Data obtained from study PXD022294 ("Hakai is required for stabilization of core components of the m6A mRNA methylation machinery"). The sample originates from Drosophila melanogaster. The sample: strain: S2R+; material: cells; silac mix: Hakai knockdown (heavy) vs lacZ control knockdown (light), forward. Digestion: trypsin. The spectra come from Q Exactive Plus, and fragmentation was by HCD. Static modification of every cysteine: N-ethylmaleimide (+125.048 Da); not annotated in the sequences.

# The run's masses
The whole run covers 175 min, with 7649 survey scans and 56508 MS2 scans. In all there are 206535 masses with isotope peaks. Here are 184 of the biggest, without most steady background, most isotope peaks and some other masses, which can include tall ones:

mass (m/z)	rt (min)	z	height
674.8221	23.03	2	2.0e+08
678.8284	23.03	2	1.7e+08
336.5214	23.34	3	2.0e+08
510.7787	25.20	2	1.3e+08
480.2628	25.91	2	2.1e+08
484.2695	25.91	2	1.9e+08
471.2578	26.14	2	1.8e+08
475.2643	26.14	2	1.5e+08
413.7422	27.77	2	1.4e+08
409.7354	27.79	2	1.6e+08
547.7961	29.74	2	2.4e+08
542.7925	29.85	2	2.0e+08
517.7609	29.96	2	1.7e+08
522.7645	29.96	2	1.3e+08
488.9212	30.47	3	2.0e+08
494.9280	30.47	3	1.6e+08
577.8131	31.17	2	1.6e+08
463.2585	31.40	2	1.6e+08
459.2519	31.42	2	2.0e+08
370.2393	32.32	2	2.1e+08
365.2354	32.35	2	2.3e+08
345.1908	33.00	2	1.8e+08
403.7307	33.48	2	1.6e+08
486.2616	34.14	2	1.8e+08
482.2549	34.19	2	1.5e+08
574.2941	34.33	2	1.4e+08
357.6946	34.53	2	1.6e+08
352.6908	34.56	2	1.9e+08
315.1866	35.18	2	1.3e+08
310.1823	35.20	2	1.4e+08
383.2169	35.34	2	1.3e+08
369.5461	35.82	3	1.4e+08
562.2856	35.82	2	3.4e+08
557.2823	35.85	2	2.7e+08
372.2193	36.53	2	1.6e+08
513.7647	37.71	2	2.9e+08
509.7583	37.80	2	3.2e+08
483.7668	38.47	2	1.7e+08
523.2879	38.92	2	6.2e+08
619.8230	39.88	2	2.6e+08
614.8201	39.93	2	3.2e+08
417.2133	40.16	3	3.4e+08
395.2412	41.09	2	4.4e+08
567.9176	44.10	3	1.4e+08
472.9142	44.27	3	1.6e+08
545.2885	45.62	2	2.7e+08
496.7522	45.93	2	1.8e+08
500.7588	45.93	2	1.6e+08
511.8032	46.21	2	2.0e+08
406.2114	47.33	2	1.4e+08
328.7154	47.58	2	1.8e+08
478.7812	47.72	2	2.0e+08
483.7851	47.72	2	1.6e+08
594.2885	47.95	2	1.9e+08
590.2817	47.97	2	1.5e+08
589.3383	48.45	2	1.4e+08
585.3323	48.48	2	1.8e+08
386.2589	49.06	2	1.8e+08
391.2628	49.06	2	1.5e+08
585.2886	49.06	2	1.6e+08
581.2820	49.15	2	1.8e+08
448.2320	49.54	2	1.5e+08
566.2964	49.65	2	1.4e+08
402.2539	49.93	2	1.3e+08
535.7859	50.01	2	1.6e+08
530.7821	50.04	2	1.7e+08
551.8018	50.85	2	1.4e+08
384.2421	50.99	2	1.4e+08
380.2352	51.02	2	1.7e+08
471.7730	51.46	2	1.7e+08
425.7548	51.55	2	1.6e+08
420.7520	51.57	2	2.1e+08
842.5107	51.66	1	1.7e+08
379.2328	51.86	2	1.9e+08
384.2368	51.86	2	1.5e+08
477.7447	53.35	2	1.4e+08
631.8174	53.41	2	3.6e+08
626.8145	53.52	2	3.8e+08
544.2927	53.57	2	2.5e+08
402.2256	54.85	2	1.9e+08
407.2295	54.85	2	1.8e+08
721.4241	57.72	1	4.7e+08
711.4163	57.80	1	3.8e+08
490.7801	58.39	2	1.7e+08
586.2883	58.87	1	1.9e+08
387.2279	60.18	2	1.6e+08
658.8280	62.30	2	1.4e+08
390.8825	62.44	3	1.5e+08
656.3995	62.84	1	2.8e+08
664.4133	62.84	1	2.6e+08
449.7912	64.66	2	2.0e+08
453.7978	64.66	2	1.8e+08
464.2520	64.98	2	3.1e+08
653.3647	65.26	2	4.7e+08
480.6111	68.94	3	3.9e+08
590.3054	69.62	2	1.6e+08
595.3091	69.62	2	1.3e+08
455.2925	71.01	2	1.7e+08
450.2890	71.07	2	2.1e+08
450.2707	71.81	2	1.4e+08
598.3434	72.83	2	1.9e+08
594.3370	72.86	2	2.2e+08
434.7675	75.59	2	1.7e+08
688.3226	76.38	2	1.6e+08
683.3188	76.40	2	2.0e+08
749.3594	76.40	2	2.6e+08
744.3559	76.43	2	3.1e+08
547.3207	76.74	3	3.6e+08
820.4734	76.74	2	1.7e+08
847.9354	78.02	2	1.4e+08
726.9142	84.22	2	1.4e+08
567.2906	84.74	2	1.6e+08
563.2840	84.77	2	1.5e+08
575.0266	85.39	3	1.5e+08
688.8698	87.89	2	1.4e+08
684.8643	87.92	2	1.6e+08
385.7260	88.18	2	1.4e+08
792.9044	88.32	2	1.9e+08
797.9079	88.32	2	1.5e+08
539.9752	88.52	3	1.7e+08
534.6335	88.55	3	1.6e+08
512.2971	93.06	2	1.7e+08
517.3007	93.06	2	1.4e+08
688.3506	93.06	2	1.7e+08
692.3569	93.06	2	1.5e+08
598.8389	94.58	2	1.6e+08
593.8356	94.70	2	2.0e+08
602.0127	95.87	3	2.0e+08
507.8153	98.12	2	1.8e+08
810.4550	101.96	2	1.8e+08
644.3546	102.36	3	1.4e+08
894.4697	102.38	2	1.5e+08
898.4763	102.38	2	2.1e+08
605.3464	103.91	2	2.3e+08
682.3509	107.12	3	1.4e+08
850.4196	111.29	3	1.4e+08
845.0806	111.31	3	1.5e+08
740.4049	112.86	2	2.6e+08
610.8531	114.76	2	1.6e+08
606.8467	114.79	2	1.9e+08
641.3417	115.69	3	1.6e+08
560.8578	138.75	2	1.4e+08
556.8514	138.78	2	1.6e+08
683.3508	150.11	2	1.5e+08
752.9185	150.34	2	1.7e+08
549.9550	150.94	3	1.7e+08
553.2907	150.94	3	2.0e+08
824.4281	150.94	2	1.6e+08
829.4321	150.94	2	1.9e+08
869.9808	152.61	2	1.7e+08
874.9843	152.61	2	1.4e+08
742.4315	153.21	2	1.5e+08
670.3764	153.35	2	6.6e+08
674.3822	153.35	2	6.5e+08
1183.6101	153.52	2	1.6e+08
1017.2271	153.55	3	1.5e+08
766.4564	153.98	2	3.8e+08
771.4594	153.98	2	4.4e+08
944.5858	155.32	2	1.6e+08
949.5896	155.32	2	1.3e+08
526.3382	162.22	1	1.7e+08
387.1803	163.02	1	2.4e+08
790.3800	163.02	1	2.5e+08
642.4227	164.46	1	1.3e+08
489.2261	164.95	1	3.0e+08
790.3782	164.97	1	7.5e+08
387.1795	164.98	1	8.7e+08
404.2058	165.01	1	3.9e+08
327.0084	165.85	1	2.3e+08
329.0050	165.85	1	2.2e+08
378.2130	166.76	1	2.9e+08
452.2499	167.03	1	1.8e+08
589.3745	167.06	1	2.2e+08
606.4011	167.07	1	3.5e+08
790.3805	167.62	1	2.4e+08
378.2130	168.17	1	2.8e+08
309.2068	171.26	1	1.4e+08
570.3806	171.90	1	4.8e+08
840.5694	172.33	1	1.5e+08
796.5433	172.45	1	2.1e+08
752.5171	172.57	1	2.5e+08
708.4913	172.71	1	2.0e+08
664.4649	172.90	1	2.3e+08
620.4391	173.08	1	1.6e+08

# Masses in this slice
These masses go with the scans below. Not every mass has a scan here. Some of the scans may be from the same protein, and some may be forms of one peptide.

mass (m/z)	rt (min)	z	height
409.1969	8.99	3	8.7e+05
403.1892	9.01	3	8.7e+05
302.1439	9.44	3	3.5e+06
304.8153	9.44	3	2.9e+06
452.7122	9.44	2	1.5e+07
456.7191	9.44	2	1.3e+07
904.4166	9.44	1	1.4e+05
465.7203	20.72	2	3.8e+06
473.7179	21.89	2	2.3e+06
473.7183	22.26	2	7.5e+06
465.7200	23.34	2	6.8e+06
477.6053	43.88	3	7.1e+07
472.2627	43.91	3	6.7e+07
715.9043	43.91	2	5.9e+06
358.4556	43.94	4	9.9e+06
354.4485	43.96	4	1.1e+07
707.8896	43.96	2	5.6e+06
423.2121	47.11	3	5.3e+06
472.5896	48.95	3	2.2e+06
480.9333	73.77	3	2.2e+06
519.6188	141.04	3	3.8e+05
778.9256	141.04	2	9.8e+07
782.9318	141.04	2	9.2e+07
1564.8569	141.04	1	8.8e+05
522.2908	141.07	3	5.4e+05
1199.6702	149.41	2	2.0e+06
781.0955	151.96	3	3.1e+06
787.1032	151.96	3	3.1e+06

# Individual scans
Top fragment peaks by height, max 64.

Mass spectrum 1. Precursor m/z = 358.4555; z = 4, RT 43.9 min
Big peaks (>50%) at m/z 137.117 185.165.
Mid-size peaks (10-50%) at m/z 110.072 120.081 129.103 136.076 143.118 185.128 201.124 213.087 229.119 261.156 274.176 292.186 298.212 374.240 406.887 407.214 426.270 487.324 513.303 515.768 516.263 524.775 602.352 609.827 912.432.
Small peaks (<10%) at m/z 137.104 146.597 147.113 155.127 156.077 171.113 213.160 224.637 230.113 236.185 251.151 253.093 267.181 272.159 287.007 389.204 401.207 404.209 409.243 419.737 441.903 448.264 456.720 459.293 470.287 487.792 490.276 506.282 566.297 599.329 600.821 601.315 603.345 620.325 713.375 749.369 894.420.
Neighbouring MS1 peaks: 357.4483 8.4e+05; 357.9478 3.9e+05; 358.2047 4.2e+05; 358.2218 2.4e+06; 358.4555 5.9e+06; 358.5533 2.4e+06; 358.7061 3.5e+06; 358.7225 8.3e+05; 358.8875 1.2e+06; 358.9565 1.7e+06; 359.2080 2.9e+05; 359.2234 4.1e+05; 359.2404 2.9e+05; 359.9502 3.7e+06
Peptide candidates:
1. LVGLK(+8)YENVDHK(+8) (confidence 99%)
Protein: Failed axon connections (fax, Q95RI5)
Assigned peaks:
m/z 110.072: Imm-H
m/z 136.076: Imm-Y
m/z 137.117: y1-H2O
m/z 146.597: y2++
m/z 155.127: y1
m/z 185.165: a2
m/z 213.160: b2
m/z 274.176: y2-H2O
m/z 292.186: y2
m/z 389.204: y3-H2O
m/z 406.887: y10+++
m/z 407.214: y3
m/z 456.720: y7++
m/z 470.287: internal-GLK(+8)Y
m/z 506.282: y4
m/z 515.768: y8-H2O++
m/z 516.263: y8-NH3++
m/z 524.775: y8++
m/z 600.821: y10-H2O++
m/z 601.315: y10-NH3++
m/z 609.827: y10++
m/z 620.325: y5
m/z 749.369: y6
m/z 894.420: y7-H2O
m/z 912.432: y7

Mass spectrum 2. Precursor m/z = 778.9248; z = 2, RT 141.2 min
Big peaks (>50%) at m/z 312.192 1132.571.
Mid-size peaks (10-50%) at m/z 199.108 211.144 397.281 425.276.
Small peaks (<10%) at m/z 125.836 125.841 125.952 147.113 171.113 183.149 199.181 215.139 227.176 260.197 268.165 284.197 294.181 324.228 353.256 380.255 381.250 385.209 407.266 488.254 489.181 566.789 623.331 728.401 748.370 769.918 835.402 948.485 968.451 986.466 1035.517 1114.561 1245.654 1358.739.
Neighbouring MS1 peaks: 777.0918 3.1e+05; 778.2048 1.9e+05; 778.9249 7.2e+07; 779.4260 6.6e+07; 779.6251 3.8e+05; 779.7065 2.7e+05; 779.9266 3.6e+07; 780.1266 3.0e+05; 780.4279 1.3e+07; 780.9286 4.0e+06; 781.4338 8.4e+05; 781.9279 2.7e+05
Peptide candidates:
1. TPLLPSLSPYCLK (confidence 99%)
Protein: Failed axon connections (fax, Q95RI5)
Assigned peaks:
m/z 147.113: y1
m/z 171.113: a2
m/z 183.149: internal-PL-CO
m/z 199.108: b2
m/z 199.181: internal-LL-CO
m/z 211.144: internal-PL
m/z 227.176: internal-LL
m/z 260.197: y2
m/z 284.197: a3
m/z 294.181: b3-H2O
m/z 312.192: b3
m/z 324.228: internal-PLL
m/z 385.209: internal-PSLS
m/z 397.281: a4
m/z 407.266: b4-H2O
m/z 425.276: b4
m/z 488.254: y3
m/z 489.181: internal-PYC
m/z 566.789: y9++
m/z 623.331: y10++
m/z 728.401: y12++
m/z 748.370: y5
m/z 769.918: prec-H2O++
m/z 835.402: y6
m/z 948.485: y7
m/z 1035.517: y8
m/z 1114.561: y9-H2O
m/z 1132.571: y9
m/z 1245.654: y10
m/z 1358.739: y11

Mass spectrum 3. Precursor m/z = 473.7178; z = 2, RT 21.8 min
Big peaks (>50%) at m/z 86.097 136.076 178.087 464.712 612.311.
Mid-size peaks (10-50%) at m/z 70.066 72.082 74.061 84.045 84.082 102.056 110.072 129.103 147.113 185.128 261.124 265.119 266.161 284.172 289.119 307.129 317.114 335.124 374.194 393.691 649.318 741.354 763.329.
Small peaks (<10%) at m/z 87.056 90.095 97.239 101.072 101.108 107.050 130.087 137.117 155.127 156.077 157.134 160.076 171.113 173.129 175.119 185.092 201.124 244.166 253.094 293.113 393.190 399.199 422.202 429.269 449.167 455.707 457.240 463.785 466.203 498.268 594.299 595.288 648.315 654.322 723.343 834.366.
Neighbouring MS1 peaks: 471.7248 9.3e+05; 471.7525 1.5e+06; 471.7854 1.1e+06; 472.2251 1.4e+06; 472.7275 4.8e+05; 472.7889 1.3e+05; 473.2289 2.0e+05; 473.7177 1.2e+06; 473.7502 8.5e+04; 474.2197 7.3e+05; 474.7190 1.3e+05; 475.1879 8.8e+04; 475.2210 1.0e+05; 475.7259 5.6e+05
Peptide candidates:
1. (ac)-YENVDHK (confidence 80%)
2. other (confidence 20%)
Protein: Failed axon connections (fax, Q95RI5), if the peptide is right
Assigned peaks:
m/z 72.082: Imm-V
m/z 84.045: Imm-E-H2O
m/z 84.082: Imm-K-NH3
m/z 87.056: Imm-N
m/z 101.108: Imm-K
m/z 102.056: Imm-E
m/z 110.072: Imm-H
m/z 129.103: y1-H2O
m/z 130.087: y1-NH3
m/z 136.076: Imm-Y
m/z 147.113: y1
m/z 178.087: a1
m/z 253.094: internal-DH
m/z 266.161: y2-H2O
m/z 284.172: y2
m/z 307.129: a2
m/z 317.114: b2-H2O
m/z 335.124: b2
m/z 399.199: y3
m/z 449.167: b3
m/z 464.712: prec-H2O++
m/z 466.203: internal-NVDH
m/z 498.268: y4
m/z 594.299: y5-H2O
m/z 595.288: y5-NH3
m/z 612.311: y5
m/z 723.343: y6-H2O
m/z 741.354: y6

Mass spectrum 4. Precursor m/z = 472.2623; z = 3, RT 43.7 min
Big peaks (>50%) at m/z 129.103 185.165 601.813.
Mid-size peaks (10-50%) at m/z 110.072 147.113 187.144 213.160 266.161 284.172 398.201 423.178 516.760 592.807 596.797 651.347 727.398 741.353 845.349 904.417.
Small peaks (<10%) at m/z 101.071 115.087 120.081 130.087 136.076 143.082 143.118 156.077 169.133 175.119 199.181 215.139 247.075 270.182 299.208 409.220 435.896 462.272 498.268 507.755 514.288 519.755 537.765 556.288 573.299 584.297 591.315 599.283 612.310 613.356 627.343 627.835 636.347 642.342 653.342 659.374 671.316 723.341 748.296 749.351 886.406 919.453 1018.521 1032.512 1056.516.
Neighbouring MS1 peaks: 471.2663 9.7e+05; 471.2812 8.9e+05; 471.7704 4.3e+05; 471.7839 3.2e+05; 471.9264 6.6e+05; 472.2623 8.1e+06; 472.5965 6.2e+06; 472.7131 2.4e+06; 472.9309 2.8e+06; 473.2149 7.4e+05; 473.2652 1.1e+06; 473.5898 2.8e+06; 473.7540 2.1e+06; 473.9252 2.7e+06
Relative to scan 1, this peptide measures about 16.03 Da lighter. The peaks in common include scan 1's b2. Moved by the same mass, divided by the ion's charge: scan 1's y8++ to 516.760, y10++ to 601.813.
Peptide candidates:
1. LVGLKYENVDHK (confidence 99%)
Protein: Failed axon connections (fax, Q95RI5)
Assigned peaks:
m/z 110.072: Imm-H
m/z 129.103: y1-H2O
m/z 130.087: y1-NH3
m/z 136.076: Imm-Y
m/z 147.113: y1
m/z 185.165: a2
m/z 213.160: b2
m/z 266.161: y2-H2O
m/z 270.182: b3
m/z 284.172: y2
m/z 299.208: internal-GLK
m/z 462.272: internal-GLKY
m/z 498.268: y4
m/z 507.755: y8-H2O++
m/z 516.760: y8++
m/z 573.299: y9++
m/z 592.807: y10-H2O++
m/z 601.813: y10++
m/z 612.310: y5
m/z 642.342: y11-H2O++
m/z 651.347: y11++
m/z 723.341: y6-H2O
m/z 741.353: y6
m/z 886.406: y7-H2O
m/z 904.417: y7
m/z 1032.512: y8

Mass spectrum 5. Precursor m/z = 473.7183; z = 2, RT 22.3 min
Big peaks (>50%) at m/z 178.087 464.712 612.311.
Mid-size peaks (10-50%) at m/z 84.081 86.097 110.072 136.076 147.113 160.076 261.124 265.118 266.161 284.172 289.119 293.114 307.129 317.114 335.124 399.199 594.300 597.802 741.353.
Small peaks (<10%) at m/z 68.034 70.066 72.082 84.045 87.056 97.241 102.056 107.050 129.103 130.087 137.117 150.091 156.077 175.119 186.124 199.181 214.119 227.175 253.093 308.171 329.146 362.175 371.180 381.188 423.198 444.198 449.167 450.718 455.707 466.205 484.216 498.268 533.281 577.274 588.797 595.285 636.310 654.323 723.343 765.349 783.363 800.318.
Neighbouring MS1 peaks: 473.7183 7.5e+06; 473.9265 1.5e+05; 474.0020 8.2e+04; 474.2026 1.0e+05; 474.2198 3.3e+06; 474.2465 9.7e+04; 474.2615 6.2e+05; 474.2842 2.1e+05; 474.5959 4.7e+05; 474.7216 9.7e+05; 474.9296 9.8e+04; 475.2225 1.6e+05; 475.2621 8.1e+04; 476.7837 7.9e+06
Relative to scan 4, this peptide measures about 468.34 Da lighter. The peaks in common include scan 4's y1, y2, y4, y5 and y6.
Peptide candidates:
1. (ac)-YENVDHK (confidence 85%)
2. other (confidence 15%)
Protein: Failed axon connections (fax, Q95RI5)
Assigned peaks:
m/z 72.082: Imm-V
m/z 84.045: Imm-E-H2O
m/z 84.081: Imm-K-NH3
m/z 87.056: Imm-N
m/z 102.056: Imm-E
m/z 110.072: Imm-H
m/z 129.103: y1-H2O
m/z 130.087: y1-NH3
m/z 136.076: Imm-Y
m/z 147.113: y1
m/z 178.087: a1
m/z 186.124: internal-NV-CO
m/z 214.119: internal-NV
m/z 253.093: internal-DH
m/z 266.161: y2-H2O
m/z 284.172: y2
m/z 307.129: a2
m/z 317.114: b2-H2O
m/z 329.146: internal-NVD
m/z 335.124: b2
m/z 362.175: y6-H2O++
m/z 371.180: y6++
m/z 381.188: y3-H2O
m/z 399.199: y3
m/z 449.167: b3
m/z 464.712: prec-H2O++
m/z 466.205: internal-NVDH
m/z 498.268: y4
m/z 594.300: y5-H2O
m/z 595.285: y5-NH3
m/z 612.311: y5
m/z 723.343: y6-H2O
m/z 741.353: y6
m/z 800.318: b6

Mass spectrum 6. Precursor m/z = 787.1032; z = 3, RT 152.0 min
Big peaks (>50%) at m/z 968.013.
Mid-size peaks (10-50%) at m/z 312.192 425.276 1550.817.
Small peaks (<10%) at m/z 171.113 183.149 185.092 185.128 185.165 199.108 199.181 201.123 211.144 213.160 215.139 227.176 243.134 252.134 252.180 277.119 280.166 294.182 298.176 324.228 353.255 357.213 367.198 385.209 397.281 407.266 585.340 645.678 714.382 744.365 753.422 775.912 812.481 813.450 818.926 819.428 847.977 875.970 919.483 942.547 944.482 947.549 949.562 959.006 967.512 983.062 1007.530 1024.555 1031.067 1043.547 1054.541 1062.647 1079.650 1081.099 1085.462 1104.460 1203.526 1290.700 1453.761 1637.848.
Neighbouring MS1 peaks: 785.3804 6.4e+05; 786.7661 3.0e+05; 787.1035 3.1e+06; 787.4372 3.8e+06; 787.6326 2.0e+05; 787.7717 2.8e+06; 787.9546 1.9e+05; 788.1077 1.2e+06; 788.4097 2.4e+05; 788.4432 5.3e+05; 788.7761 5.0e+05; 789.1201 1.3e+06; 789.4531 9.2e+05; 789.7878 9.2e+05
Compared with scan 2, this peptide measures about 802.45 Da heavier. Recurring here: that scan's b2, b3 and b4. Shifted by that mass: that scan's y1 to 949.562 (y7 here), y2 to 1062.647 (y8 here), y3 to 1290.700 (y9 here), y5 to 1550.817 (y11 here), y6 to 1637.848 (y12 here).
Peptide candidates:
1. TPLLPSLSPYCLK(+8)VETWLR(+10) (confidence 99%)
Protein: Failed axon connections (fax, Q95RI5)
Assigned peaks:
m/z 171.113: a2
m/z 183.149: internal-PL-CO
m/z 185.092: internal-PS
m/z 185.128: y1
m/z 199.108: b2
m/z 199.181: internal-LL-CO
m/z 201.123: internal-SL
m/z 211.144: internal-PL
m/z 227.176: internal-LL
m/z 280.166: internal-LPS-H2O
m/z 294.182: b3-H2O
m/z 298.176: internal-LPS
m/z 312.192: b3
m/z 324.228: internal-PLL
m/z 385.209: internal-PSLS
m/z 397.281: a4
m/z 407.266: b4-H2O
m/z 425.276: b4
m/z 585.340: y4
m/z 714.382: y5
m/z 753.422: y18+++
m/z 775.912: y11++
m/z 813.450: y6
m/z 819.428: y12++
m/z 875.970: y13++
m/z 919.483: y14++
m/z 949.562: y7
m/z 959.006: y15-H2O++
m/z 968.013: y15++
m/z 1024.555: y16++
m/z 1062.647: y8
m/z 1081.099: y17++
m/z 1290.700: y9
m/z 1453.761: y10
m/z 1550.817: y11
m/z 1637.848: y12

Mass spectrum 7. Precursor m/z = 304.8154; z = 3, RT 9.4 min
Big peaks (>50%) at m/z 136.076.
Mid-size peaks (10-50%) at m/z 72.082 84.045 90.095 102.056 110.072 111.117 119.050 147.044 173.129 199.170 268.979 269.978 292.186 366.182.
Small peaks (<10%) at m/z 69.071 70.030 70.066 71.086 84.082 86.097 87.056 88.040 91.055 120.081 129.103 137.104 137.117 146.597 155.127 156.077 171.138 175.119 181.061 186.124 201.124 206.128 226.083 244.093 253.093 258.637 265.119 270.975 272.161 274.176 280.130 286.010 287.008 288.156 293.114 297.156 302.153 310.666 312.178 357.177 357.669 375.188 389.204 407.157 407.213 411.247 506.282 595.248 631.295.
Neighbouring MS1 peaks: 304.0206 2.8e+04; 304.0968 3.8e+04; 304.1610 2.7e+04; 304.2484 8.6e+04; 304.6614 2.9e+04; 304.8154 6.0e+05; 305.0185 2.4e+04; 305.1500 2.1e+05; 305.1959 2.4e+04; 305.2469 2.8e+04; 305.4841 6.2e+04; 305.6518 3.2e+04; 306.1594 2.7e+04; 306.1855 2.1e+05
Compared with scan 1, this peptide measures about 518.37 Da lighter. The peaks in common include scan 1's y1, y2, y2++, y3 and y4.
Peptide candidates:
1. YENVDHK(+8) (confidence 99%)
Protein: Failed axon connections (fax, Q95RI5)
Assigned peaks:
m/z 72.082: Imm-V
m/z 84.045: Imm-E-H2O
m/z 87.056: Imm-N
m/z 88.040: Imm-D
m/z 102.056: Imm-E
m/z 110.072: Imm-H
m/z 136.076: Imm-Y
m/z 137.117: y1-H2O
m/z 146.597: y2++
m/z 155.127: y1
m/z 226.083: internal-EN-H2O
m/z 244.093: internal-EN
m/z 253.093: internal-DH
m/z 265.119: a2
m/z 274.176: y2-H2O
m/z 292.186: y2
m/z 293.114: b2
m/z 302.153: y5-NH3++
m/z 310.666: y5++
m/z 366.182: y6-H2O++
m/z 375.188: y6++
m/z 389.204: y3-H2O
m/z 407.157: b3
m/z 407.213: y3
m/z 506.282: y4

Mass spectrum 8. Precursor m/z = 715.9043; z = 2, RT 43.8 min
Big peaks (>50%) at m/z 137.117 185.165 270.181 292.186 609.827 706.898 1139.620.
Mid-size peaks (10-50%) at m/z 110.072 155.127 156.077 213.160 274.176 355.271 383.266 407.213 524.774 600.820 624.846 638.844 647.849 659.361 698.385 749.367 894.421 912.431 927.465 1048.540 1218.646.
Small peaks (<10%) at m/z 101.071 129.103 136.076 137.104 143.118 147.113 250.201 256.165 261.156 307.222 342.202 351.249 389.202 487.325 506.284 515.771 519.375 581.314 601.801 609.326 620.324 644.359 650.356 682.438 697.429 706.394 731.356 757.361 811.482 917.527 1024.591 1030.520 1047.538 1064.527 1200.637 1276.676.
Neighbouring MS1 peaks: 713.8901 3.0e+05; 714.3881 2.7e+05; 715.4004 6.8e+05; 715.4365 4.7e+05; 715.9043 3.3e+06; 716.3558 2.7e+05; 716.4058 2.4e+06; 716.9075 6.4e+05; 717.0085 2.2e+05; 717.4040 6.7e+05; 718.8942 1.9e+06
The same neutral mass as scan 1, in a different charge state and at about the same time. Shared peaks include that scan's y2, y3, y4, y5, y6, y7, y8++ and y10++.
Peptide candidates:
1. LVGLK(+8)YENVDHK(+8) (confidence 99%)
Protein: Failed axon connections (fax, Q95RI5)
Assigned peaks:
m/z 110.072: Imm-H
m/z 136.076: Imm-Y
m/z 137.117: y1-H2O
m/z 155.127: y1
m/z 185.165: a2
m/z 213.160: b2
m/z 250.201: internal-LK(+8)
m/z 270.181: b3
m/z 274.176: y2-H2O
m/z 292.186: y2
m/z 307.222: internal-GLK(+8)
m/z 355.271: a4
m/z 383.266: b4
m/z 389.202: y3-H2O
m/z 407.213: y3
m/z 506.284: y4
m/z 515.771: y8-H2O++
m/z 519.375: b5
m/z 524.774: y8++
m/z 581.314: y9++
m/z 600.820: y10-H2O++
m/z 609.827: y10++
m/z 620.324: y5
m/z 638.844: b11++
m/z 650.356: y11-H2O++
m/z 659.361: y11++
m/z 682.438: b6
m/z 706.898: prec-H2O++
m/z 731.356: y6-H2O
m/z 749.367: y6
m/z 811.482: b7
m/z 894.421: y7-H2O
m/z 912.431: y7
m/z 1024.591: b9
m/z 1030.520: y8-H2O
m/z 1048.540: y8
m/z 1139.620: b10
m/z 1200.637: y10-H2O
m/z 1218.646: y10
m/z 1276.676: b11

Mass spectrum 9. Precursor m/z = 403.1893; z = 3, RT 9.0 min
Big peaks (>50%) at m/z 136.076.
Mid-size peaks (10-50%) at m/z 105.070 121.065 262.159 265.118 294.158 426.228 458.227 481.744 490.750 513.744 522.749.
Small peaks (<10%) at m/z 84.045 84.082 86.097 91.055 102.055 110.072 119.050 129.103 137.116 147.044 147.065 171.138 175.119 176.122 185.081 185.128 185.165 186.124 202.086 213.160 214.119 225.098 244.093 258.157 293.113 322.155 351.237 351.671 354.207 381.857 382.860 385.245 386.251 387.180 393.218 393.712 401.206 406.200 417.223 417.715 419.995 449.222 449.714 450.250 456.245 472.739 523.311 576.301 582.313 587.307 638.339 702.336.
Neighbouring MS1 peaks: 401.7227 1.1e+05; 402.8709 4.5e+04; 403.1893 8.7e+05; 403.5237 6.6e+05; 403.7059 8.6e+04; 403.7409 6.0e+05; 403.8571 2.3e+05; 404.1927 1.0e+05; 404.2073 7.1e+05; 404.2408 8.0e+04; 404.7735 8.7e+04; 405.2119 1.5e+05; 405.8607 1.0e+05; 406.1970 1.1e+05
Compared with scan 7, the neutral mass is about 295.12 Da heavier. The peaks in common include scan 7's b2. Shifted by that mass, divided by the ion's charge: that scan's y1 to 450.250 (y3 here), y2 to 587.307 (y4 here), y2++ to 294.158 (y4++ here), y3 to 702.336 (y5 here), y5++ to 458.227 (y7++ here).
Peptide candidates:
1. YENVDHKM(ox)R (confidence 99%)
Protein: Failed axon connections (fax, Q95RI5)
Assigned peaks:
m/z 84.045: Imm-E-H2O
m/z 84.082: Imm-K-NH3
m/z 102.055: Imm-E
m/z 110.072: Imm-H
m/z 136.076: Imm-Y
m/z 175.119: y1
m/z 186.124: internal-NV-CO
m/z 214.119: internal-NV
m/z 244.093: internal-EN
m/z 258.157: y2-CH4SO
m/z 262.159: y4-CH4SO++
m/z 265.118: a2
m/z 293.113: b2
m/z 294.158: y4++
m/z 322.155: y2
m/z 351.671: y5++
m/z 381.857: prec-CH4SO+++
m/z 386.251: y3-CH4SO
m/z 401.206: y6++
m/z 426.228: y7-CH4SO++
m/z 449.222: y7-H2O++
m/z 449.714: y7-NH3++
m/z 450.250: y3
m/z 458.227: y7++
m/z 490.750: y8-CH4SO++
m/z 513.744: y8-H2O++
m/z 522.749: y8++
m/z 523.311: y4-CH4SO
m/z 587.307: y4
m/z 638.339: y5-CH4SO
m/z 702.336: y5

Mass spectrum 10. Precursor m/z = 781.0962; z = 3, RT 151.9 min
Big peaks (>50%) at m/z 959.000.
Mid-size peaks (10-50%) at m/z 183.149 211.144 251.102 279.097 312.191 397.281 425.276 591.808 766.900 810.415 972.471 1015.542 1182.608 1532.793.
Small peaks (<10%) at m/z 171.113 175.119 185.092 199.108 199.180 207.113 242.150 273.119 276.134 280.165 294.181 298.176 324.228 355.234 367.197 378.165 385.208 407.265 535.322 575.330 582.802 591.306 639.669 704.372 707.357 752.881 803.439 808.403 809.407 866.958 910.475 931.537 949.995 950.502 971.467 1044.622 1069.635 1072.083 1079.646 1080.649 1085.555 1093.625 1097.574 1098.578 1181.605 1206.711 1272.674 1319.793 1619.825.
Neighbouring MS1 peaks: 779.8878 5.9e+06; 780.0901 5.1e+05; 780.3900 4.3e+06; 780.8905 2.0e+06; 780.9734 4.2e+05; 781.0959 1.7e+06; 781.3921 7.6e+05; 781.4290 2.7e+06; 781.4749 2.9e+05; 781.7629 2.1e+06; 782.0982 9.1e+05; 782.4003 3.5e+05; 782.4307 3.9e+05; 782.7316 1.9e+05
Against scan 2, the neutral mass is about 784.43 Da heavier. Recurring here: scan 2's b2, b3 and b4. Shifted by that mass: that scan's y1 to 931.537 (y7 here), y2 to 1044.622 (y8 here), y3 to 1272.674 (y9 here), y5 to 1532.793 (y11 here), y6 to 1619.825 (y12 here).
Peptide candidates:
1. TPLLPSLSPYCLKVETWLR (confidence 99%)
Protein: Failed axon connections (fax, Q95RI5)
Assigned peaks:
m/z 171.113: a2
m/z 175.119: y1
m/z 183.149: internal-PL-CO
m/z 185.092: internal-PS
m/z 199.108: b2
m/z 211.144: internal-PL
m/z 280.165: internal-LPS-H2O
m/z 294.181: b3-H2O
m/z 298.176: internal-LPS
m/z 312.191: b3
m/z 324.228: internal-PLL
m/z 385.208: internal-PSLS
m/z 397.281: a4
m/z 407.265: b4-H2O
m/z 425.276: b4
m/z 575.330: y4
m/z 704.372: y5
m/z 766.900: y11++
m/z 803.439: y6
m/z 810.415: y12++
m/z 866.958: y13++
m/z 910.475: y14++
m/z 931.537: y7
m/z 949.995: y15-H2O++
m/z 950.502: y15-H2O++ M+1
m/z 959.000: y15++
m/z 1015.542: y16++
m/z 1044.622: y8
m/z 1072.083: y17++
m/z 1272.674: y9
m/z 1532.793: y11
m/z 1619.825: y12

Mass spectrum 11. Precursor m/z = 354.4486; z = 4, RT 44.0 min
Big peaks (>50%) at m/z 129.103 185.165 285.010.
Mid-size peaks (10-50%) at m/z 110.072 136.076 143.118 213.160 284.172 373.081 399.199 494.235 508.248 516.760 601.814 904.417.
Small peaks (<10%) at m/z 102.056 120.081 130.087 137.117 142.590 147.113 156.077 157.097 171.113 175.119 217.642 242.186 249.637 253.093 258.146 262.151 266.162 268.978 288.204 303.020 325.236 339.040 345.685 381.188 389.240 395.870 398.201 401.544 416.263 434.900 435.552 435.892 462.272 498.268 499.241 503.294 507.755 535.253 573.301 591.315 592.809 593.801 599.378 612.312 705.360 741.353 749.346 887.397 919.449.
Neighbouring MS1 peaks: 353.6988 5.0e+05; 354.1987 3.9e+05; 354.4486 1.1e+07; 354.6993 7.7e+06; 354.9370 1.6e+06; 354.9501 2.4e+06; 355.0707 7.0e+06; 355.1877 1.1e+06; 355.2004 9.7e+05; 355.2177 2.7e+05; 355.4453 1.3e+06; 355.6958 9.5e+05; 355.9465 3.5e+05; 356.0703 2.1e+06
Same neutral mass as scan 4, at another charge and at about the same time. The peaks in common include that scan's y2, y4, y5, y6, y7, y8++, y9++ and y10++.
Peptide candidates:
1. LVGLKYENVDHK (confidence 99%)
Protein: Failed axon connections (fax, Q95RI5)
Assigned peaks:
m/z 102.056: Imm-E
m/z 110.072: Imm-H
m/z 129.103: y1-H2O
m/z 130.087: y1-NH3
m/z 136.076: Imm-Y
m/z 142.590: y2++
m/z 143.118: internal-GL-CO
m/z 147.113: y1
m/z 157.097: internal-VG
m/z 171.113: internal-GL
m/z 185.165: a2
m/z 213.160: b2
m/z 242.186: a3
m/z 249.637: y4++
m/z 253.093: internal-DH
m/z 266.162: y2-H2O
m/z 284.172: y2
m/z 381.188: y3-H2O
m/z 399.199: y3
m/z 401.544: y10+++
m/z 462.272: internal-GLKY
m/z 498.268: y4
m/z 507.755: y8-H2O++
m/z 508.248: y8-NH3++
m/z 516.760: y8++
m/z 535.253: internal-KYEN
m/z 573.301: y9++
m/z 592.809: y10-H2O++
m/z 601.814: y10++
m/z 612.312: y5
m/z 741.353: y6
m/z 887.397: y7-NH3
m/z 904.417: y7

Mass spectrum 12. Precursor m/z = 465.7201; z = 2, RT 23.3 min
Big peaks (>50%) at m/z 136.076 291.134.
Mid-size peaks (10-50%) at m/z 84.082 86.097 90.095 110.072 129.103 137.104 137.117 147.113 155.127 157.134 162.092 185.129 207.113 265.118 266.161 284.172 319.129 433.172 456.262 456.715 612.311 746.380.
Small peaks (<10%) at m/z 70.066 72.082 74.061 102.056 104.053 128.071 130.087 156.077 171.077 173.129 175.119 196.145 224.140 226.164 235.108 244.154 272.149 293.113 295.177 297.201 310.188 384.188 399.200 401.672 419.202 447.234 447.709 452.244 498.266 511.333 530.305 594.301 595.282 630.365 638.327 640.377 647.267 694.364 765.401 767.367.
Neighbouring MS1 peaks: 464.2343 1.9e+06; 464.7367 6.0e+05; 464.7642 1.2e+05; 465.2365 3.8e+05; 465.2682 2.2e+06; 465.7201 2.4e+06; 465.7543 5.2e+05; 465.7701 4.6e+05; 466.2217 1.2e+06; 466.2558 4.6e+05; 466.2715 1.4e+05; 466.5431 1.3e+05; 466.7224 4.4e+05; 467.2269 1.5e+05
Peptide candidates: no reliable match

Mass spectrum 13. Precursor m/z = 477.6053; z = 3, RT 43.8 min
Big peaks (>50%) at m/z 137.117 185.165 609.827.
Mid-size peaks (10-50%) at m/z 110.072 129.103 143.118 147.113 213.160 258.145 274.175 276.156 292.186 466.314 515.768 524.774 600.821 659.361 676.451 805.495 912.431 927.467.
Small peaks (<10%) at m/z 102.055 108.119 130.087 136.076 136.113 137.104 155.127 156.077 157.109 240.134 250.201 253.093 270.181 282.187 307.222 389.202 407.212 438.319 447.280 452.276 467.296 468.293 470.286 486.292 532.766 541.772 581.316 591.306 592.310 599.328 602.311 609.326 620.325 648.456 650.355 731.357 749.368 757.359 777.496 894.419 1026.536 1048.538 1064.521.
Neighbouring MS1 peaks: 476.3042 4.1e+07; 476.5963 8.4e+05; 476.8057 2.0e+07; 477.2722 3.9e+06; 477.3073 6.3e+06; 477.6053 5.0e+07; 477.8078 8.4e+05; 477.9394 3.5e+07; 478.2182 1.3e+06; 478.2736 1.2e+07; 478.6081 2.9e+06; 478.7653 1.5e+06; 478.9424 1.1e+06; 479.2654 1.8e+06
Same neutral mass as scan 8, at another charge and at about the same time. Recurring here: that scan's y5, y6, y7, y8, y8++, y9++, y10++ and y11++.
Peptide candidates:
1. LVGLK(+8)YENVDHK(+8) (confidence 99%)
Protein: Failed axon connections (fax, Q95RI5)
Assigned peaks:
m/z 102.055: Imm-E
m/z 110.072: Imm-H
m/z 136.076: Imm-Y
m/z 137.117: y1-H2O
m/z 155.127: y1
m/z 185.165: a2
m/z 213.160: b2
m/z 250.201: internal-LK(+8)
m/z 253.093: internal-DH
m/z 270.181: b3
m/z 274.175: y2-H2O
m/z 292.186: y2
m/z 307.222: internal-GLK(+8)
m/z 389.202: y3-H2O
m/z 407.212: y3
m/z 470.286: internal-GLK(+8)Y
m/z 515.768: y8-H2O++
m/z 524.774: y8++
m/z 581.316: y9++
m/z 600.821: y10-H2O++
m/z 602.311: y5-H2O
m/z 609.827: y10++
m/z 620.325: y5
m/z 650.355: y11-H2O++
m/z 659.361: y11++
m/z 731.357: y6-H2O
m/z 749.368: y6
m/z 894.419: y7-H2O
m/z 912.431: y7
m/z 1048.538: y8

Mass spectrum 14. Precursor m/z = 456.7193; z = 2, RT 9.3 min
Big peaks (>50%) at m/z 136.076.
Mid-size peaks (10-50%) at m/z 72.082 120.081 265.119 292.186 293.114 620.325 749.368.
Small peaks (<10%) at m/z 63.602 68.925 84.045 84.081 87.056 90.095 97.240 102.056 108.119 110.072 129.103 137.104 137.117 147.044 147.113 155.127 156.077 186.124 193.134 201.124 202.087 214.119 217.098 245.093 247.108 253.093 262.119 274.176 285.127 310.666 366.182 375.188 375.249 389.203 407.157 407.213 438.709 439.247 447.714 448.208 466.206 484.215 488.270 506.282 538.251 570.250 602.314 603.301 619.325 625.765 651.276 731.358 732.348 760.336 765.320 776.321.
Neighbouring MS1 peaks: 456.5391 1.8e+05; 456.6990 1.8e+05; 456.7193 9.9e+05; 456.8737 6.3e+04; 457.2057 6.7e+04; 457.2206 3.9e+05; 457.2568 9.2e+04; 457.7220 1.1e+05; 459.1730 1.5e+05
Same neutral mass as scan 7, in a different charge state and at about the same time. The peaks in common include scan 7's b2, b3, y1, y2, y3, y4, y5++ and y6++.
Peptide candidates:
1. YENVDHK(+8) (confidence 99%)
Protein: Failed axon connections (fax, Q95RI5)
Assigned peaks:
m/z 72.082: Imm-V
m/z 84.045: Imm-E-H2O
m/z 87.056: Imm-N
m/z 102.056: Imm-E
m/z 110.072: Imm-H
m/z 136.076: Imm-Y
m/z 137.117: y1-H2O
m/z 155.127: y1
m/z 186.124: internal-NV-CO
m/z 214.119: internal-NV
m/z 253.093: internal-DH
m/z 265.119: a2
m/z 274.176: y2-H2O
m/z 292.186: y2
m/z 293.114: b2
m/z 310.666: y5++
m/z 366.182: y6-H2O++
m/z 375.188: y6++
m/z 389.203: y3-H2O
m/z 407.157: b3
m/z 407.213: y3
m/z 447.714: prec-H2O++
m/z 448.208: prec-NH3++
m/z 466.206: internal-NVDH
m/z 488.270: y4-H2O
m/z 506.282: y4
m/z 602.314: y5-H2O
m/z 603.301: y5-NH3
m/z 620.325: y5
m/z 731.358: y6-H2O
m/z 732.348: y6-NH3
m/z 749.368: y6

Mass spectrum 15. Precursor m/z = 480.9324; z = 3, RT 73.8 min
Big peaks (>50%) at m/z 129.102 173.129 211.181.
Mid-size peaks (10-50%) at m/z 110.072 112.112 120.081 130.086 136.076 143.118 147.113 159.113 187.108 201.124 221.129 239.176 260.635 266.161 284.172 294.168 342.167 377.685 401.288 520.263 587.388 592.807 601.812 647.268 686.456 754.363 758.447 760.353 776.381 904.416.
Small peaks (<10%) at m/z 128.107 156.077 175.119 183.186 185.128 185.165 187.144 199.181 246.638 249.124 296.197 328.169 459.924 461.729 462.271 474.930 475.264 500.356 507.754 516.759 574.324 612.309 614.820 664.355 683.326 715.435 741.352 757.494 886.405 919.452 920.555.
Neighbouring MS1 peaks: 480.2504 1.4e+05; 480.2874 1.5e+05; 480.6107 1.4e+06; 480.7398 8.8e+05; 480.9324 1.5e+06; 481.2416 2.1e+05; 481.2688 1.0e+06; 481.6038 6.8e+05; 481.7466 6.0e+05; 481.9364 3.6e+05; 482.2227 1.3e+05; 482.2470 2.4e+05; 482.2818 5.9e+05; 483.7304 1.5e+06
Peptide candidates:
1. (+26)-LVGLKYENVDHK (confidence 45%)
2. other (confidence 55%)
Protein: Failed axon connections (fax, Q95RI5), if the peptide is right
Assigned peaks:
m/z 110.072: Imm-H
m/z 112.112: a1
m/z 129.102: y1-H2O
m/z 130.086: y1-NH3
m/z 136.076: Imm-Y
m/z 147.113: y1
m/z 211.181: a2
m/z 239.176: b2
m/z 266.161: y2-H2O
m/z 284.172: y2
m/z 296.197: b3
m/z 462.271: internal-GLKY
m/z 474.930: prec-H2O+++
m/z 475.264: prec-H2O+++ M+1
m/z 507.754: y8-H2O++
m/z 516.759: y8++
m/z 592.807: y10-H2O++
m/z 601.812: y10++
m/z 612.309: y5
m/z 741.352: y6
m/z 886.405: y7-H2O
m/z 904.416: y7

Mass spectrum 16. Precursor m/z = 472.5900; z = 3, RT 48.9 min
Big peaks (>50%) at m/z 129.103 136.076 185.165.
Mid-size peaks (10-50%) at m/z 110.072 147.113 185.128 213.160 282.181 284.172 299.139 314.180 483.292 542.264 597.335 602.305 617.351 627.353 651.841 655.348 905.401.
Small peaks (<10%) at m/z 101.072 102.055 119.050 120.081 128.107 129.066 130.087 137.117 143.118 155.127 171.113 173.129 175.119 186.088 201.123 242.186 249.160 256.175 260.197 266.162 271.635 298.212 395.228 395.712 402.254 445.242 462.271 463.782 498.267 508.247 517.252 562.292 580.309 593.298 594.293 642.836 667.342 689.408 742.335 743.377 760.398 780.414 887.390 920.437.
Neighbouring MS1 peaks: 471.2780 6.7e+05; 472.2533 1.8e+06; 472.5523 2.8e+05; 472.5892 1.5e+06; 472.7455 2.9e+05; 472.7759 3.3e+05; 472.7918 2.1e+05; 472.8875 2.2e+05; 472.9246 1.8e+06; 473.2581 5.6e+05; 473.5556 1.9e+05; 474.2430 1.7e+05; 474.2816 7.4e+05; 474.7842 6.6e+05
Compared with scan 11, this peptide measures about 0.98 Da heavier. The peaks in common include that scan's b2, y1, y2 and y4. Shifted by that mass, divided by the ion's charge: that scan's y6 to 742.335, y7 to 905.401, y8++ to 517.252, y10++ to 602.305.
Peptide candidates:
1. LVGLKYEN(deam)VDHK (confidence 95%)
Protein: Failed axon connections (fax, Q95RI5)
Assigned peaks:
m/z 102.055: Imm-E
m/z 110.072: Imm-H
m/z 129.103: y1-H2O
m/z 130.087: y1-NH3
m/z 136.076: Imm-Y
m/z 143.118: internal-GL-CO
m/z 147.113: y1
m/z 171.113: internal-GL
m/z 185.165: a2
m/z 213.160: b2
m/z 242.186: a3
m/z 266.162: y2-H2O
m/z 284.172: y2
m/z 462.271: internal-GLKY
m/z 498.267: y4
m/z 508.247: y8-H2O++
m/z 517.252: y8++
m/z 593.298: y10-H2O++
m/z 602.305: y10++
m/z 642.836: y11-H2O++
m/z 651.841: y11++
m/z 742.335: y6
m/z 887.390: y7-H2O
m/z 905.401: y7

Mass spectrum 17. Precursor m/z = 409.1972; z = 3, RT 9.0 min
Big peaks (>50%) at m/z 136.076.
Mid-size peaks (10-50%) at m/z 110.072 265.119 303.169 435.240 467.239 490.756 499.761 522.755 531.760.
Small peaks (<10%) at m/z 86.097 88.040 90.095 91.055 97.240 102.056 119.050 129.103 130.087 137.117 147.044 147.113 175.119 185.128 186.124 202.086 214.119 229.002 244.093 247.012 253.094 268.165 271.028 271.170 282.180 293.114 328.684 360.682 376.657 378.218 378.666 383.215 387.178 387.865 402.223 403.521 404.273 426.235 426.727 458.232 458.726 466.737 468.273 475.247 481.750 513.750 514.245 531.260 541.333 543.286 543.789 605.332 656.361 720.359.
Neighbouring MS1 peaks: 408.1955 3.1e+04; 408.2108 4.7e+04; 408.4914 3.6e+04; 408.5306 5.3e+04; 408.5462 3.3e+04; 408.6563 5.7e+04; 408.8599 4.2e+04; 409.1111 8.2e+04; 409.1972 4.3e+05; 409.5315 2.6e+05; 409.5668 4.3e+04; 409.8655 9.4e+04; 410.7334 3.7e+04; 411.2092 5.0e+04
Against scan 9, this peptide measures about 18.02 Da heavier. Shared peaks include scan 9's b2. Moved by the same mass, divided by the ion's charge: scan 9's y3 to 468.273, y4 to 605.332, y4++ to 303.169, y5 to 720.359, y5++ to 360.682.
Peptide candidates:
1. YENVDHK(+8)M(ox)R(+10) (confidence 99%)
Protein: Failed axon connections (fax, Q95RI5)
Assigned peaks:
m/z 88.040: Imm-D
m/z 102.056: Imm-E
m/z 110.072: Imm-H
m/z 136.076: Imm-Y
m/z 185.128: y1
m/z 186.124: internal-NV-CO
m/z 214.119: internal-NV
m/z 244.093: internal-EN
m/z 253.094: internal-DH
m/z 265.119: a2
m/z 268.165: y2-CH4SO
m/z 271.170: y4-CH4SO++
m/z 293.114: b2
m/z 303.169: y4++
m/z 328.684: y5-CH4SO++
m/z 360.682: y5++
m/z 387.865: prec-CH4SO+++
m/z 403.521: prec-NH3+++
m/z 404.273: y3-CH4SO
m/z 435.240: y7-CH4SO++
m/z 458.232: y7-H2O++
m/z 458.726: y7-NH3++
m/z 467.239: y7++
m/z 468.273: y3
m/z 499.761: y8-CH4SO++
m/z 522.755: y8-H2O++
m/z 531.760: y8++
m/z 541.333: y4-CH4SO
m/z 605.332: y4
m/z 656.361: y5-CH4SO
m/z 720.359: y5

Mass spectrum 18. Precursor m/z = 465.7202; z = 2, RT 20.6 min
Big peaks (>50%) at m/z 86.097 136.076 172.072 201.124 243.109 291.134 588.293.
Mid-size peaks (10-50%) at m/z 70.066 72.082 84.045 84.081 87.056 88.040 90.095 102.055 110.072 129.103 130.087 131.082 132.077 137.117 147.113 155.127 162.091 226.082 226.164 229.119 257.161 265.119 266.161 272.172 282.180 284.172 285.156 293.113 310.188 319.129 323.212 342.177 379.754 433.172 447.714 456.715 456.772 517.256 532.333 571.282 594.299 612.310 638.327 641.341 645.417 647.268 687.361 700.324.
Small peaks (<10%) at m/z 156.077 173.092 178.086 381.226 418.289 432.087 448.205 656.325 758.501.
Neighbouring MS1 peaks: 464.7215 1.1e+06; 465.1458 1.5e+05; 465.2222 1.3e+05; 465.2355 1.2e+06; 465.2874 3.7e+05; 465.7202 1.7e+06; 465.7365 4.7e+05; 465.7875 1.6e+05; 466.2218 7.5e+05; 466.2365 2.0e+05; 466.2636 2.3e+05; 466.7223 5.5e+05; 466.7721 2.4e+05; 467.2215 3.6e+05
Compared with scan 5, the neutral mass is about 16.00 Da lighter. The peaks in common include that scan's y1, y2 and y5. Moved by the same mass: scan 5's b2 to 319.129, b3 to 433.172.
Peptide candidates:
1. (+26)-YENVDHK (confidence 80%)
2. other (confidence 20%)
Protein: Failed axon connections (fax, Q95RI5), if the peptide is right
Assigned peaks:
m/z 72.082: Imm-V
m/z 84.045: Imm-E-H2O
m/z 84.081: Imm-K-NH3
m/z 87.056: Imm-N
m/z 88.040: Imm-D
m/z 102.055: Imm-E
m/z 110.072: Imm-H
m/z 129.103: y1-H2O
m/z 130.087: y1-NH3
m/z 136.076: Imm-Y
m/z 147.113: y1
m/z 162.091: a1
m/z 266.161: y2-H2O
m/z 284.172: y2
m/z 291.134: a2
m/z 319.129: b2
m/z 433.172: b3
m/z 456.715: prec-H2O++
m/z 594.299: y5-H2O
m/z 612.310: y5
m/z 647.268: b5

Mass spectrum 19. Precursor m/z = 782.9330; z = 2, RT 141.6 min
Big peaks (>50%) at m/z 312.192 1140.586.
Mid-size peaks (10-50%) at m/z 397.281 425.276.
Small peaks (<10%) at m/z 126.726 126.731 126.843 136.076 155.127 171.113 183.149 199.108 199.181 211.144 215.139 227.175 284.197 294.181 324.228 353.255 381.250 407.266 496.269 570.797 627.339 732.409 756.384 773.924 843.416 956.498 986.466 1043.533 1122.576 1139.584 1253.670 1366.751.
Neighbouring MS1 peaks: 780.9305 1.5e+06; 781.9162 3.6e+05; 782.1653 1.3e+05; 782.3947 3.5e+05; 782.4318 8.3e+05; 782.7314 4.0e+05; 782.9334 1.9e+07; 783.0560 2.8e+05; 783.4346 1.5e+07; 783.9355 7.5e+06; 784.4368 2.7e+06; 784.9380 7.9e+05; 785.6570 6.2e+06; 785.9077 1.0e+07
Relative to scan 2, this peptide measures about 8.02 Da heavier. Shared peaks include that scan's b2, b3 and b4. Shifted by that mass: that scan's y1 to 155.127, y3 to 496.269, y5 to 756.384, y6 to 843.416, y7 to 956.498.
Peptide candidates:
1. TPLLPSLSPYCLK(+8) (confidence 99%)
Protein: Failed axon connections (fax, Q95RI5)
Assigned peaks:
m/z 136.076: Imm-Y
m/z 155.127: y1
m/z 171.113: a2
m/z 183.149: internal-PL-CO
m/z 199.108: b2
m/z 199.181: internal-LL-CO
m/z 211.144: internal-PL
m/z 227.175: internal-LL
m/z 284.197: a3
m/z 294.181: b3-H2O
m/z 312.192: b3
m/z 324.228: internal-PLL
m/z 397.281: a4
m/z 407.266: b4-H2O
m/z 425.276: b4
m/z 496.269: y3
m/z 570.797: y9++
m/z 627.339: y10++
m/z 732.409: y12++
m/z 756.384: y5
m/z 773.924: prec-H2O++
m/z 843.416: y6
m/z 956.498: y7
m/z 1043.533: y8
m/z 1122.576: y9-H2O
m/z 1140.586: y9
m/z 1253.670: y10
m/z 1366.751: y11

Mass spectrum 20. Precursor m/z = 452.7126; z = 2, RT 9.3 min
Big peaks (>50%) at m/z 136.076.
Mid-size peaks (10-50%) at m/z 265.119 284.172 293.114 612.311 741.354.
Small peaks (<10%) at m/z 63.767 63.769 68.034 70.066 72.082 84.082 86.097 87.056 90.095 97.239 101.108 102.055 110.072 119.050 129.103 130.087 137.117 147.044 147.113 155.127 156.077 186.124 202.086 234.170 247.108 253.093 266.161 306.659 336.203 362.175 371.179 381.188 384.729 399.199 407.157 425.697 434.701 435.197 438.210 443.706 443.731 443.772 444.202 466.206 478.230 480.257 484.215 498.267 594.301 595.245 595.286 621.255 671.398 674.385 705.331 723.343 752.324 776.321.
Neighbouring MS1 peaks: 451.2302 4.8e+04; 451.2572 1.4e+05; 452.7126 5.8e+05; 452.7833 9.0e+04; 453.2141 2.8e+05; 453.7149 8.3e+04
Relative to scan 14, the neutral mass is about 8.01 Da lighter. Shared peaks include scan 14's b2 and b3. Moved by the same mass: that scan's y1 to 147.113, y2 to 284.172, y3 to 399.199, y4 to 498.267, y5 to 612.311.
Peptide candidates:
1. YENVDHK (confidence 99%)
Protein: Failed axon connections (fax, Q95RI5)
Assigned peaks:
m/z 72.082: Imm-V
m/z 84.082: Imm-K-NH3
m/z 87.056: Imm-N
m/z 101.108: Imm-K
m/z 102.055: Imm-E
m/z 110.072: Imm-H
m/z 129.103: y1-H2O
m/z 130.087: y1-NH3
m/z 136.076: Imm-Y
m/z 147.113: y1
m/z 253.093: internal-DH
m/z 265.119: a2
m/z 266.161: y2-H2O
m/z 284.172: y2
m/z 293.114: b2
m/z 306.659: y5++
m/z 362.175: y6-H2O++
m/z 371.179: y6++
m/z 381.188: y3-H2O
m/z 399.199: y3
m/z 407.157: b3
m/z 443.706: prec-H2O++
m/z 444.202: prec-NH3++
m/z 466.206: internal-NVDH
m/z 480.257: y4-H2O
m/z 498.267: y4
m/z 594.301: y5-H2O
m/z 595.286: y5-NH3
m/z 612.311: y5
m/z 621.255: b5
m/z 723.343: y6-H2O
m/z 741.354: y6

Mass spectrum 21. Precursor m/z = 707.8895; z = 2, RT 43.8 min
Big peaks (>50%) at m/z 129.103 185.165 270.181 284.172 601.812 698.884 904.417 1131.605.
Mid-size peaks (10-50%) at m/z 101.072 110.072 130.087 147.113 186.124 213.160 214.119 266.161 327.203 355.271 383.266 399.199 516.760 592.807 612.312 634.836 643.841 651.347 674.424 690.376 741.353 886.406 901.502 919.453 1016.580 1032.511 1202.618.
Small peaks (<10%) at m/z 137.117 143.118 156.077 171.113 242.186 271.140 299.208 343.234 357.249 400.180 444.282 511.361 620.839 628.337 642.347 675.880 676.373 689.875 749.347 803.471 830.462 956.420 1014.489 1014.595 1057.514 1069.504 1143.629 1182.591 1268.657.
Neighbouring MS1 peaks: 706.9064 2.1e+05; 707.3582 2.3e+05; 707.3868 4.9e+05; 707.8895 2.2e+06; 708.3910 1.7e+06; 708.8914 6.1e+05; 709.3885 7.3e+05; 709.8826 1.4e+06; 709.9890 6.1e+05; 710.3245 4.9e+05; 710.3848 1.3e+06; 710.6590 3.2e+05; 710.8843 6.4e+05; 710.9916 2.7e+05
Same neutral mass as scan 4, in a different charge state and at about the same time. Recurring here: scan 4's y2, y5, y6, y7, y8, y8++, y10++ and y11++.
Peptide candidates:
1. LVGLKYENVDHK (confidence 99%)
Protein: Failed axon connections (fax, Q95RI5)
Assigned peaks:
m/z 110.072: Imm-H
m/z 129.103: y1-H2O
m/z 130.087: y1-NH3
m/z 143.118: internal-GL-CO
m/z 147.113: y1
m/z 171.113: internal-GL
m/z 185.165: a2
m/z 186.124: internal-NV-CO
m/z 213.160: b2
m/z 214.119: internal-NV
m/z 242.186: a3
m/z 266.161: y2-H2O
m/z 270.181: b3
m/z 284.172: y2
m/z 299.208: internal-GLK
m/z 355.271: a4
m/z 383.266: b4
m/z 399.199: y3
m/z 511.361: b5
m/z 516.760: y8++
m/z 592.807: y10-H2O++
m/z 601.812: y10++
m/z 612.312: y5
m/z 634.836: b11++
m/z 642.347: y11-H2O++
m/z 651.347: y11++
m/z 674.424: b6
m/z 698.884: prec-H2O++
m/z 741.353: y6
m/z 803.471: b7
m/z 886.406: y7-H2O
m/z 904.417: y7
m/z 1016.580: b9
m/z 1032.511: y8
m/z 1131.605: b10
m/z 1202.618: y10
m/z 1268.657: b11

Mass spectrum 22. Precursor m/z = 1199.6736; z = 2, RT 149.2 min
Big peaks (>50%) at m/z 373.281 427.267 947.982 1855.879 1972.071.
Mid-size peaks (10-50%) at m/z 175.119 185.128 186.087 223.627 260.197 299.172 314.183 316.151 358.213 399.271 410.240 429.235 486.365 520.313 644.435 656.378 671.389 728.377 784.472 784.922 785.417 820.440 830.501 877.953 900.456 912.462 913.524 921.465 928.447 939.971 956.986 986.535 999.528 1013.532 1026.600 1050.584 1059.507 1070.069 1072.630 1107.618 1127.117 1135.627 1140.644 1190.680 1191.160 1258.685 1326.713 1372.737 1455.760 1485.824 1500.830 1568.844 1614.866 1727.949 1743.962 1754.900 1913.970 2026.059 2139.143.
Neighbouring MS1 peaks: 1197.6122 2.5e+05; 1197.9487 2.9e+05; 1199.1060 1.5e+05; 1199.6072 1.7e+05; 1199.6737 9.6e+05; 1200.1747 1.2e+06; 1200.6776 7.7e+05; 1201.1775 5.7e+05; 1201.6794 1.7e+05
Peptide candidates:
1. KGQLPFIELNGEEIADSAIIIK (confidence 99%)
Protein: Failed axon connections (fax, Q95RI5)
Assigned peaks:
m/z 185.128: internal-IA
m/z 186.087: internal-GQ
m/z 260.197: y2
m/z 299.172: internal-GQL
m/z 314.183: b3
m/z 358.213: internal-LPF
m/z 373.281: y3
m/z 399.271: a4
m/z 410.240: b4-NH3
m/z 427.267: b4
m/z 486.365: y4
m/z 644.435: y6
m/z 671.389: b6
m/z 728.377: b13++
m/z 784.472: b7
m/z 784.922: b14++
m/z 785.417: b14++ M+1
m/z 820.440: b15++
m/z 830.501: y8
m/z 877.953: b16++
m/z 912.462: b17-H2O++
m/z 913.524: b8
m/z 921.465: b17++
m/z 947.982: b18-H2O++
m/z 956.986: b18++
m/z 986.535: y18++
m/z 1013.532: b19++
m/z 1026.600: b9
m/z 1070.069: b20++
m/z 1072.630: y10
m/z 1127.117: y21-NH3++
m/z 1135.627: y21++
m/z 1140.644: b10
m/z 1191.160: prec-NH3++
m/z 1258.685: y12
m/z 1326.713: b12
m/z 1372.737: y13
m/z 1455.760: b13
m/z 1485.824: y14
m/z 1568.844: b14
m/z 1614.866: y15
m/z 1727.949: y16
m/z 1754.900: b16
m/z 1972.071: y18
m/z 2026.059: b19
m/z 2139.143: b20

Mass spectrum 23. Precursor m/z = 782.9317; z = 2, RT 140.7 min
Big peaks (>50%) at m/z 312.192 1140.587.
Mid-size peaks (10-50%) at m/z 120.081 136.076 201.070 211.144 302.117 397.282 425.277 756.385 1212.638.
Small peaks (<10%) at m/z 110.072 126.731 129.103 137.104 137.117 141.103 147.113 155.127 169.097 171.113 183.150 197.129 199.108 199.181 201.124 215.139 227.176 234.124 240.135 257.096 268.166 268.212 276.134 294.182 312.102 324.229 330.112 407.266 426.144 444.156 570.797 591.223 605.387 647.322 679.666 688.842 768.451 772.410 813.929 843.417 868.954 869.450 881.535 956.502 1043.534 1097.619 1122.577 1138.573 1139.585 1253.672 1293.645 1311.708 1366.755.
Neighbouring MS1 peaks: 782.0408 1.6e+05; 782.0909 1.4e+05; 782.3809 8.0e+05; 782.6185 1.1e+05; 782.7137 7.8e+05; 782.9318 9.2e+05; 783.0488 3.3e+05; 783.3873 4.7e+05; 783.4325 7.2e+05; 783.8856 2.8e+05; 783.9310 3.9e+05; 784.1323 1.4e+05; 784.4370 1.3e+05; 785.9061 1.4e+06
Same precursor as scan 19. Shared peaks include scan 19's y5, y6, y7, y8, y9, y9++, y10 and y11.
Peptide candidates:
1. TPLLPSLSPYCLK(+8) (confidence 99%)
Protein: Failed axon connections (fax, Q95RI5)
Assigned peaks:
m/z 136.076: Imm-Y
m/z 137.117: y1-H2O
m/z 155.127: y1
m/z 171.113: a2
m/z 183.150: internal-PL-CO
m/z 199.108: b2
m/z 199.181: internal-LL-CO
m/z 201.124: internal-SL
m/z 211.144: internal-PL
m/z 227.176: internal-LL
m/z 268.212: y2
m/z 294.182: b3-H2O
m/z 312.192: b3
m/z 324.229: internal-PLL
m/z 397.282: a4
m/z 407.266: b4-H2O
m/z 425.277: b4
m/z 570.797: y9++
m/z 756.385: y5
m/z 843.417: y6
m/z 956.502: y7
m/z 1043.534: y8
m/z 1122.577: y9-H2O
m/z 1140.587: y9
m/z 1253.672: y10
m/z 1366.755: y11

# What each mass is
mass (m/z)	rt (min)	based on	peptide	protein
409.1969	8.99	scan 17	YENVDHK(+8)M(ox)R(+10)	fax
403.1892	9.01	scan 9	YENVDHKM(ox)R	fax
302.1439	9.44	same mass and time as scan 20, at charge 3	YENVDHK	fax
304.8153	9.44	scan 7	YENVDHK(+8)	fax
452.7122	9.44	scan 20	YENVDHK	fax
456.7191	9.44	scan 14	YENVDHK(+8)	fax
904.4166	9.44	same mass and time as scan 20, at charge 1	YENVDHK	fax
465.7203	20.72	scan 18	(+26)-YENVDHK (uncertain)	fax, if the peptide is right
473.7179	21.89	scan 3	(ac)-YENVDHK (uncertain)	fax, if the peptide is right
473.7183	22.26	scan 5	(ac)-YENVDHK	fax
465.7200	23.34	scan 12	unlabelled	-
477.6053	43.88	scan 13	LVGLK(+8)YENVDHK(+8)	fax
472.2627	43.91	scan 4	LVGLKYENVDHK	fax
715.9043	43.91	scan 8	LVGLK(+8)YENVDHK(+8)	fax
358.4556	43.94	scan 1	LVGLK(+8)YENVDHK(+8)	fax
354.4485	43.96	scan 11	LVGLKYENVDHK	fax
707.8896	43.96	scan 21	LVGLKYENVDHK	fax
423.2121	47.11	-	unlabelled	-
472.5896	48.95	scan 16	LVGLKYEN(deam)VDHK	fax
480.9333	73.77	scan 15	(+26)-LVGLKYENVDHK (only a guess)	fax, if the peptide is right
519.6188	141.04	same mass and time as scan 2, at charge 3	TPLLPSLSPYCLK	fax
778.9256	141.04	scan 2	TPLLPSLSPYCLK	fax
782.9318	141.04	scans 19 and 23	TPLLPSLSPYCLK(+8)	fax
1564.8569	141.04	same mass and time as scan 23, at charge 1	TPLLPSLSPYCLK(+8)	fax
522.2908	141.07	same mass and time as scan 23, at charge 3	TPLLPSLSPYCLK(+8)	fax
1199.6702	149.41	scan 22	KGQLPFIELNGEEIADSAIIIK	fax
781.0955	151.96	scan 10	TPLLPSLSPYCLKVETWLR	fax
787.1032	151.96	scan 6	TPLLPSLSPYCLK(+8)VETWLR(+10)	fax

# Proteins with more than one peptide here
- Scans 1, 2, 4, 5, 6, 7, 8, 9, 10, 11, 13, 14, 16, 17, 19, 20, 21, 22 and 23: 6 peptides of Failed axon connections (fax, Q95RI5). These scans cover residues 114-146 and 151-172 of its 418 residues. Scans 3, 15 and 18 may belong here too.